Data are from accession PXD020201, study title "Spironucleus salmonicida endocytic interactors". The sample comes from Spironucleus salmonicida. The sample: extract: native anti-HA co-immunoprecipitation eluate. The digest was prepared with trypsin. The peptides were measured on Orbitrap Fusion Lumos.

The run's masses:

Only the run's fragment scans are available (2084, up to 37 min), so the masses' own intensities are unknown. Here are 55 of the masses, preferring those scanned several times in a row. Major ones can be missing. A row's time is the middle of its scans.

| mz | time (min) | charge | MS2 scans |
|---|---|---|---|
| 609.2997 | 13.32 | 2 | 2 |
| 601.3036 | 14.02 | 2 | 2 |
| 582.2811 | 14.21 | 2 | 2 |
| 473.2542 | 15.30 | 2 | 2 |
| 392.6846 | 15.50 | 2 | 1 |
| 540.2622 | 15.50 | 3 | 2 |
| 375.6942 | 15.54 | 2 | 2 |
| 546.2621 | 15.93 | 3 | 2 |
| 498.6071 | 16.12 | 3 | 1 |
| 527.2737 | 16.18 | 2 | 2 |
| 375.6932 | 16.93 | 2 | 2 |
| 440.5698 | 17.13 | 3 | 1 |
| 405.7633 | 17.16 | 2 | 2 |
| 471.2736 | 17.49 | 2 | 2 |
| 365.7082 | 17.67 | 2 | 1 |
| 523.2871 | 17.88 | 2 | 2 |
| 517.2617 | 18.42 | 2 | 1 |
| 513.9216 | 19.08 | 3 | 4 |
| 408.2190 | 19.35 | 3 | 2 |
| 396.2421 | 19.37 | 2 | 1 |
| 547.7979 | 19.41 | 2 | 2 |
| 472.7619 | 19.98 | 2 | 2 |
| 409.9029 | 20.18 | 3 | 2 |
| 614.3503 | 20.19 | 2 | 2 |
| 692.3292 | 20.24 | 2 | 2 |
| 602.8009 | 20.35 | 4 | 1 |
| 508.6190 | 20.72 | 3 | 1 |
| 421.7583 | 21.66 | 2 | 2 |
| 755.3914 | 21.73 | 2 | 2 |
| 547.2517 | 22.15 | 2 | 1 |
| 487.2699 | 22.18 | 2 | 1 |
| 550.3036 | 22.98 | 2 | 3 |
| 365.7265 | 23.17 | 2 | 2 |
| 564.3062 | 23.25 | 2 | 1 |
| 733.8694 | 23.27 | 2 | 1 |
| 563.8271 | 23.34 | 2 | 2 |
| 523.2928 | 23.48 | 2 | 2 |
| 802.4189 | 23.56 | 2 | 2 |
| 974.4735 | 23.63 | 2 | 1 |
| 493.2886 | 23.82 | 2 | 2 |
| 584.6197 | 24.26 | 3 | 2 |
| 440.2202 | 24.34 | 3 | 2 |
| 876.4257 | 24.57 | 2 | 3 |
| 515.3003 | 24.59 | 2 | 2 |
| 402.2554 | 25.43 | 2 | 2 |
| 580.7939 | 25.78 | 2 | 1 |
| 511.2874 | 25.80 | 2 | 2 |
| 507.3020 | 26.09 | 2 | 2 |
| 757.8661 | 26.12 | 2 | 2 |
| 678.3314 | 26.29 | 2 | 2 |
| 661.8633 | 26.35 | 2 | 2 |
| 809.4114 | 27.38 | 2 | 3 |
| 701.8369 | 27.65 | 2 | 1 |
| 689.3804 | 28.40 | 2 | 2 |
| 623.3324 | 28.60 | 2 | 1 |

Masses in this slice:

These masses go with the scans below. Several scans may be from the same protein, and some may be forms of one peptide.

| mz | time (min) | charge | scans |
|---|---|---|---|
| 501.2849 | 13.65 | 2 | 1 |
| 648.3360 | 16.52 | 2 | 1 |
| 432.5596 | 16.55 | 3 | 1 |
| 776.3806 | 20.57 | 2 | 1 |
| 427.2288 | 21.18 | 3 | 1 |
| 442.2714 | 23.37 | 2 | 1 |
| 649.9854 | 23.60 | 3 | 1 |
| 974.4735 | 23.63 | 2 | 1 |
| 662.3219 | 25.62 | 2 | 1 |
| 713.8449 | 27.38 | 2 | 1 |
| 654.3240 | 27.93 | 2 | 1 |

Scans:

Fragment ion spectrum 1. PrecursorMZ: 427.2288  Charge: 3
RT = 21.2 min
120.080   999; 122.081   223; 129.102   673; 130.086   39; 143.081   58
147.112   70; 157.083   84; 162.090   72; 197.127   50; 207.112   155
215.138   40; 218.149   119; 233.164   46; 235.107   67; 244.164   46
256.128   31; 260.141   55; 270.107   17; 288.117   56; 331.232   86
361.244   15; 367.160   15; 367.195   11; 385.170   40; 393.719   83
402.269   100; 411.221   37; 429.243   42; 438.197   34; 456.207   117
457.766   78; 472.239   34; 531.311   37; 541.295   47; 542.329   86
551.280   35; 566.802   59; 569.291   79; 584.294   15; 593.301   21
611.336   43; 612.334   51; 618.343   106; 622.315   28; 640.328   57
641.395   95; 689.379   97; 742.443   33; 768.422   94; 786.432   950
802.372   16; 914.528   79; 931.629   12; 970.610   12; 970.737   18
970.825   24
Matched peaks: y1 +K 147.112, y2 +A 218.149, y3 +L 331.232, y4 +A 402.269, y5 +E 531.311, y6 +S 618.343, y7 +A 689.379, y8 +P 786.432, y8(2+) 393.719, y9 +K 914.528, y9(2+) 457.766, y11(2+) +SM 566.802, b2 +FS 235.107, y1-H2O 129.102, y1-NH3 130.086, y8-H2O 768.422, a2 207.112, int. PAS 256.128, int. MK 260.141, int. ASE-H2O 270.107, int. ASE 288.117, int. PASE 385.170, int. PASEA 456.207, int. PASEAL 569.291, Imm-F 120.080
Top candidate: FSMKPASEALAK
How sure: 0.99
Other candidates: n/a

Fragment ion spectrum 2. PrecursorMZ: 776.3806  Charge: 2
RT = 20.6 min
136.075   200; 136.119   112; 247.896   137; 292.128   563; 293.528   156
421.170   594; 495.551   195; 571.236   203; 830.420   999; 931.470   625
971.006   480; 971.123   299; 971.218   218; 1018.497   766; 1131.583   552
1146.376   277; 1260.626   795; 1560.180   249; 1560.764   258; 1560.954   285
Matched peaks: y7 830.420, y8 +T 931.470, y9 +S 1018.497, y10 +L 1131.583, y11 +E 1260.626, b2 +YQ 292.128, b3 +E 421.170, int. PSEEQ 571.236, Imm-Y 136.075
Top candidate: YQELSTPSEEQIK
How sure: 0.90
Other candidates: n/a

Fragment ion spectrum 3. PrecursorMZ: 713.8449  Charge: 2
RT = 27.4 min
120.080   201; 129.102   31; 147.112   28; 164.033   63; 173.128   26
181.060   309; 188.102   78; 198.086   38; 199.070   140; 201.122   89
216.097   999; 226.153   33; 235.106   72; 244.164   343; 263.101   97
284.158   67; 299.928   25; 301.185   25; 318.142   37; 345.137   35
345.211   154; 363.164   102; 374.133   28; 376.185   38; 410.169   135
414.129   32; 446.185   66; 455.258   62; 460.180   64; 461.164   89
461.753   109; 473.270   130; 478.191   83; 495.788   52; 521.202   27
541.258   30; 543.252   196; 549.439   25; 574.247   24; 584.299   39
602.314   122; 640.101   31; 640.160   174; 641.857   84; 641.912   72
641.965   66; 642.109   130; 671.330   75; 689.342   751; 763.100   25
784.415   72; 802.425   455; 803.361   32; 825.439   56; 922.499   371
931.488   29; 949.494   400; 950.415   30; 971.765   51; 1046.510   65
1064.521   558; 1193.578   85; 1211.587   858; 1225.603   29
Matched peaks: y1 +K 147.112, y2 +P 244.164, y3 +T 345.211, y4 +Q 473.270, y5 +E 602.314, y6 +S 689.342, y7 +L 802.425, y8 +F 949.494, y9 +D 1064.521, y10 +F 1211.587, b2 +SQ 216.097, b3 +F 363.164, b4 +D 478.191, y1-H2O 129.102, y2-H2O 226.153, y4-H2O 455.258, y5-H2O 584.299, y6-H2O 671.330, y7-H2O 784.415, y8-H2O 931.488, y9-H2O 1046.510, y10-H2O 1193.578, b2-H2O 198.086, b2-NH3 199.070, b4-H2O 460.180, b4-NH3 461.164, a2 188.102, int. LS-CO 173.128, int. LS 201.122, int. FD-CO 235.106, int. FD 263.101, int. SEQ 345.137, int. DFL 376.185, int. FDF 410.169, int. SEQT 446.185, Imm-F 120.080
Top candidate: SQFDFLSEQTPK
How sure: 0.99
Other candidates: n/a

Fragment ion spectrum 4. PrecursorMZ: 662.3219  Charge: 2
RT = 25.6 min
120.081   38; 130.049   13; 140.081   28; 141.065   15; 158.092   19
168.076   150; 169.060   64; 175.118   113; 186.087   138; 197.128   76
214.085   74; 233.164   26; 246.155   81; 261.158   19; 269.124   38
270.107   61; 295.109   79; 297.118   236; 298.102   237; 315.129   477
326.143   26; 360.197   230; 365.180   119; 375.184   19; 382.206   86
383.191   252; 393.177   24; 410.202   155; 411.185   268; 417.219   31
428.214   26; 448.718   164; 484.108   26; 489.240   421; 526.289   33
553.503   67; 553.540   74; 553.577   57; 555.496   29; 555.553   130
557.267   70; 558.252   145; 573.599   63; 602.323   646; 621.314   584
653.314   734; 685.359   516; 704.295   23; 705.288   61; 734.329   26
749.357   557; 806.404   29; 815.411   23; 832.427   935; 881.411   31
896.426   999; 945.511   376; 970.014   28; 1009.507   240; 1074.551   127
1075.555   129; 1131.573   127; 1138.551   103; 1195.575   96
Matched peaks: y1 +R 175.118, y2 +A 246.155, y3 +N 360.197, y4 +E 489.240, y5 +L 602.323, y6 +M(+15.99) 749.357, y6(2+) 375.184, y7 +F 896.426, y7(2+) 448.718, y8 +I 1009.507, y9 +E 1138.551, y10 +G 1195.575, b2 +QG 186.087, b3 +E 315.129, b4 +I 428.214, y6-CH4SO 685.359, y7-CH4SO 832.427, y8-CH4SO 945.511, y9-CH4SO 1074.551, y10-CH4SO 1131.573, b2-H2O 168.076, b2-NH3 169.060, b3-H2O 297.118, b3-NH3 298.102, b4-H2O 410.202, b4-NH3 411.185, b5-H2O 557.267, b5-NH3 558.252, b6-NH3 705.288, a2 158.092, prec-H2O(2+) 653.314, int. IF-CO 233.164, int. IF 261.158, int. FM(+15.99) 295.109, Imm-F 120.081, y9-CH4SO isotope 1075.555
Top candidate: QGEIFM(+15.99)LENAR
How sure: 0.99
Other candidates: n/a

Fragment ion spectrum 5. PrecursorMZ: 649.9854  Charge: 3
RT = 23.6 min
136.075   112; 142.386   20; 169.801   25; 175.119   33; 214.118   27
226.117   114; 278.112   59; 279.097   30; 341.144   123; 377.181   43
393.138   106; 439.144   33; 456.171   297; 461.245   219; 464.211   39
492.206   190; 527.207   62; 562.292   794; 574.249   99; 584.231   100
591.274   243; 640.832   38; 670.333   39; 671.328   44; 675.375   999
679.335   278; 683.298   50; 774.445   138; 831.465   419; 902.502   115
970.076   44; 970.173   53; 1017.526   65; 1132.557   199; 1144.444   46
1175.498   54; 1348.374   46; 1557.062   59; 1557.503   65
Matched peaks: y1 +R 175.119, y4 +NTA 461.245, y5 +T 562.292, y6 +I 675.375, y7 +V 774.445, y8 +G 831.465, y9 +A 902.502, y10 +D 1017.526, y11 +D 1132.557, y13(2+) +PQ 679.335, b4 492.206, b5 +V 591.274, y13-H2O(2+) 670.333, b5-NH3 574.249, a4 464.211, int. NV 214.118, int. PQ 226.117, int. YN 278.112, int. DY 279.097, int. PQD 341.144, int. YNV 377.181, int. DYN 393.138, int. PQDD 456.171, int. PQDDA 527.207, int. PQDDAG 584.231, Imm-Y 136.075
Top candidate: VDYNVPQDDAGVITNTAR
How sure: 0.99
Other candidates: n/a

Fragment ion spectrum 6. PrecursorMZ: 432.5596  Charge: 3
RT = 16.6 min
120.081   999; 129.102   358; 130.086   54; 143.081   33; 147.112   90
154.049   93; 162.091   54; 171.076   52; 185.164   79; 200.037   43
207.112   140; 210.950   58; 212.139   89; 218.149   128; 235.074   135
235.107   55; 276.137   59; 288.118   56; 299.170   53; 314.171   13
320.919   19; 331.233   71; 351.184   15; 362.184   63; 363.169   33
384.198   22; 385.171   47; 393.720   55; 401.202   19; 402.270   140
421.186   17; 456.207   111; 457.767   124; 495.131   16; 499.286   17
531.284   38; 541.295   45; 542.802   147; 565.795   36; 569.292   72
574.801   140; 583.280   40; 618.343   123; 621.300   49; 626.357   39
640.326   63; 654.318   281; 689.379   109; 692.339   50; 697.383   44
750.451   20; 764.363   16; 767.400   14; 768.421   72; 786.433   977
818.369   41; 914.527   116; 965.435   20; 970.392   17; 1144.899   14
Relative to scan 1, the neutral mass is about 15.99 Da heavier. Recurring here: that scan's y3, y4, y6, y7, y8, y8(2+), y9 and y9(2+). Moved by the same mass, divided by the ion's charge: that scan's y11(2+) to 574.801.
Matched peaks: y1 +K 147.112, y2 +A 218.149, y3 +L 331.233, y4 +A 402.270, y6 +SE 618.343, y7 +A 689.379, y8 +P 786.433, y8(2+) 393.720, y9 +K 914.527, y9(2+) 457.767, y10(2+) +M(+15.99) 531.284, y11(2+) +S 574.801, b2 +FS 235.107, b9 965.435, y1-H2O 129.102, y1-NH3 130.086, y8-H2O 768.421, y10-CH4SO(2+) 499.286, y11-CH4SO(2+) 542.802, y11-H2O(2+) 565.795, a2 207.112, int. SM(+15.99) 235.074, int. M(+15.99)K 276.137, int. ASE 288.118, int. EAL 314.171, int. SM(+15.99)K 363.169, int. PASE 385.171, int. SEAL 401.202, int. PASEA 456.207, int. PASEAL 569.292, Imm-F 120.081
Top candidate: FSM(+15.99)KPASEALAK
How sure: 0.99
Other candidates: n/a

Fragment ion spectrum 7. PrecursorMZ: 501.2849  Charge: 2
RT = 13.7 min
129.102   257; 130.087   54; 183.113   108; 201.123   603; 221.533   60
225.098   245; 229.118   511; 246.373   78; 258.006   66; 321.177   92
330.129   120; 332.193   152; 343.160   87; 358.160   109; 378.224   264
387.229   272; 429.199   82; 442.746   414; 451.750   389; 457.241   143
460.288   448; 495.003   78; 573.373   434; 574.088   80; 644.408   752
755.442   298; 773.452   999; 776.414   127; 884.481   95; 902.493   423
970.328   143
Matched peaks: y3 +NAK 332.193, y4 +K 460.288, y5 +L 573.373, y6 +A 644.408, y7 +E 773.452, y7(2+) 387.229, y8 +E 902.493, y8(2+) 451.750, b2 +VE 229.118, b3 +E 358.160, b4 +A 429.199, y1-H2O 129.102, y1-NH3 130.087, y7-H2O 755.442, y7-H2O(2+) 378.224, y8-H2O 884.481, y8-H2O(2+) 442.746, a2 201.123, int. EEA 330.129
Top candidate: VEEALKNAK
How sure: 0.99
Other candidates: n/a

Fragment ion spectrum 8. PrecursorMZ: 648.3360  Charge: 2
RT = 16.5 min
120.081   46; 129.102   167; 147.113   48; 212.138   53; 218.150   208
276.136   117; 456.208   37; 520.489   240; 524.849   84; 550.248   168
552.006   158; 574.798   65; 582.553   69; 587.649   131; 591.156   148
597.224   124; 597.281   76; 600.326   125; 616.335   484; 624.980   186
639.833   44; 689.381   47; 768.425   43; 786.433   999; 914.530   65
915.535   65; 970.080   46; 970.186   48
Same neutral mass as scan 6, in a different charge state and at about the same time. Recurring here: scan 6's y1, y2, y7, y8, y9 and y11(2+).
Matched peaks: y1 +K 147.113, y2 +A 218.150, y7 689.381, y8 +P 786.433, y9 +K 914.530, y11(2+) +SM(+15.99) 574.798, y1-H2O 129.102, y8-H2O 768.425, prec-CH4SO(2+) 616.335, int. M(+15.99)K 276.136, int. PASEA 456.208, Imm-F 120.081, y9 isotope 915.535
Top candidate: FSM(+15.99)KPASEALAK
How sure: 0.99
Other candidates: n/a

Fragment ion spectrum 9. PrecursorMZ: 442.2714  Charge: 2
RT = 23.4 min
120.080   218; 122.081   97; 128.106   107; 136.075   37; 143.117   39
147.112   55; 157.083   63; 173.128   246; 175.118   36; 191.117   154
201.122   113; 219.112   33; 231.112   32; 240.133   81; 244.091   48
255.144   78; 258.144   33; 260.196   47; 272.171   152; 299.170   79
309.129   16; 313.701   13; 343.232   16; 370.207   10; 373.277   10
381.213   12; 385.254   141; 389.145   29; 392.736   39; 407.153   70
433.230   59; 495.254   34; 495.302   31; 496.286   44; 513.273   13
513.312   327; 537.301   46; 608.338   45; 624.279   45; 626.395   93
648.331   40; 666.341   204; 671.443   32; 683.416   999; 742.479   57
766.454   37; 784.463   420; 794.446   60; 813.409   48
Matched peaks: y1 +R 175.118, y2 +P 272.171, y3 +I 385.254, y4 +Q 513.312, y5 +L 626.395, y5(2+) 313.701, y6 +G 683.416, y7 +T 784.463, y7(2+) 392.736, b2 +VT 201.122, b3 +G 258.144, y2-NH3 255.144, y4-H2O 495.302, y4-NH3 496.286, y7-H2O 766.454, b3-H2O 240.133, a2 173.128, int. GLQ 299.170
Top candidate: VTGLQIPR
How sure: 0.99
Other candidates: n/a

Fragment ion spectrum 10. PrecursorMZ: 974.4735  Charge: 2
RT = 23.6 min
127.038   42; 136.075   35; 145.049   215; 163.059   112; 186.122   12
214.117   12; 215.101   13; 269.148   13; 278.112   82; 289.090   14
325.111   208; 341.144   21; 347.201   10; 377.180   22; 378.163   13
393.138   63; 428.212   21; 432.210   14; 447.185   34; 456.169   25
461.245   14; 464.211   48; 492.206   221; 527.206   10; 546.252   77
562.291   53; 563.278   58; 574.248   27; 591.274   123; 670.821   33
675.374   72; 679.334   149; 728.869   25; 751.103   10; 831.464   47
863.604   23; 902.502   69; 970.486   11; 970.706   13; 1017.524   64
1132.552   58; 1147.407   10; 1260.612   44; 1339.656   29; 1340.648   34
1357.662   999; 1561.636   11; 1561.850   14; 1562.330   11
The same neutral mass as scan 5, in a different charge state and at about the same time. The peaks in common include that scan's y4, y5, y6, y8, y9, y10, y11 and y13(2+).
Matched peaks: y3 +TAR 347.201, y4 +N 461.245, y5 +T 562.291, y6 +I 675.374, y8 +GV 831.464, y9 +A 902.502, y10 +D 1017.524, y11 +D 1132.552, y12 +Q 1260.612, y13 +P 1357.662, y13(2+) 679.334, y14(2+) +V 728.869, b2 +VD 215.101, b3 +Y 378.163, b4 +N 492.206, b5 +V 591.274, y13-H2O 1339.656, y13-NH3 1340.648, y13-NH3(2+) 670.821, b5-NH3 574.248, a4 464.211, a5 563.278, int. NV-CO 186.122, int. NV 214.117, int. YN 278.112, int. PQD 341.144, int. YNV 377.180, int. DYN 393.138, int. PQDD 456.169, int. PQDDA 527.206, Imm-Y 136.075
Top candidate: VDYNVPQDDAGVITNTAR
How sure: 0.99
Other candidates: n/a

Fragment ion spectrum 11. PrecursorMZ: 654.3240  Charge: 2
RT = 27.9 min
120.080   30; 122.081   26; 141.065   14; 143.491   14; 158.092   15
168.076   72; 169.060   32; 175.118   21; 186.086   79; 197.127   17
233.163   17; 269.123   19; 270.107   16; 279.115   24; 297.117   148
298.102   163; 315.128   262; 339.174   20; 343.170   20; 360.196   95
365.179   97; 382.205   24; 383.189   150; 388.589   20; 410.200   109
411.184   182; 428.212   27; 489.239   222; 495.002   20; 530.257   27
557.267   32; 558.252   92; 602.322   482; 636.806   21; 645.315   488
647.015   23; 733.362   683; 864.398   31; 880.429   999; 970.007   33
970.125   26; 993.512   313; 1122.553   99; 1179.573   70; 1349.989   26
Relative to scan 4, this peptide measures about 16.00 Da lighter. Shared peaks include that scan's b2, b3, b4, y1, y3, y4 and y5. Moved by the same mass: scan 4's y6 to 733.362, y7 to 880.429, y8 to 993.512, y9 to 1122.553, y10 to 1179.573.
Matched peaks: y1 +R 175.118, y3 +NA 360.196, y4 +E 489.239, y5 +L 602.322, y6 +M 733.362, y7 +F 880.429, y8 +I 993.512, y9 +E 1122.553, y10 +G 1179.573, b2 +QG 186.086, b3 +E 315.128, b4 +I 428.212, y3-NH3 343.170, b2-H2O 168.076, b2-NH3 169.060, b3-H2O 297.117, b3-NH3 298.102, b4-H2O 410.200, b4-NH3 411.184, b5-H2O 557.267, b5-NH3 558.252, a2 158.092, prec-H2O(2+) 645.315, int. FM 279.115, Imm-F 120.080
Top candidate: QGEIFMLENAR
How sure: 0.99
Other candidates: n/a

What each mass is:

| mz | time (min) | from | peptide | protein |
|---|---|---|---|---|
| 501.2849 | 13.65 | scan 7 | VEEALKNAK | Phosphoglycerate kinase (V6LVR5) |
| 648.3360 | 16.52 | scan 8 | FSM(+15.99)KPASEALAK | Phosphoglycerate kinase (V6LVR5) |
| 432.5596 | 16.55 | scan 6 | FSM(+15.99)KPASEALAK | Phosphoglycerate kinase (V6LVR5) |
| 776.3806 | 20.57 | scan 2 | YQELSTPSEEQIK | UTP--glucose-1-phosphate uridylyltransferase (V6LEP8) |
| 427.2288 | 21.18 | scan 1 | FSMKPASEALAK | Phosphoglycerate kinase (V6LVR5) |
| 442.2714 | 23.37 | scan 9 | VTGLQIPR | UTP--glucose-1-phosphate uridylyltransferase (V6LEP8) |
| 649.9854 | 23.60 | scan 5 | VDYNVPQDDAGVITNTAR | Phosphoglycerate kinase (V6LVR5) |
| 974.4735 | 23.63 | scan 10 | VDYNVPQDDAGVITNTAR | Phosphoglycerate kinase (V6LVR5) |
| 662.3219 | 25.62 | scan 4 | QGEIFM(+15.99)LENAR | Phosphoglycerate kinase (V6LVR5) |
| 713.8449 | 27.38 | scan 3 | SQFDFLSEQTPK | UTP--glucose-1-phosphate uridylyltransferase (V6LEP8) |
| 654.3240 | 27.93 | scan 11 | QGEIFMLENAR | Phosphoglycerate kinase (V6LVR5) |

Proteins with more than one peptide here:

- Scans 1, 4, 5, 6, 7, 8, 10 and 11: 4 peptides of Phosphoglycerate kinase (SS50377_11033, V6LVR5). These scans cover residues 22-39, 76-87 and 104-123 of its 407 residues.
- Scans 2, 3 and 9: 3 peptides of UTP--glucose-1-phosphate uridylyltransferase (SS50377_17301, V6LEP8). These scans cover residues 62-74, 234-245 and 338-345 of its 447 residues.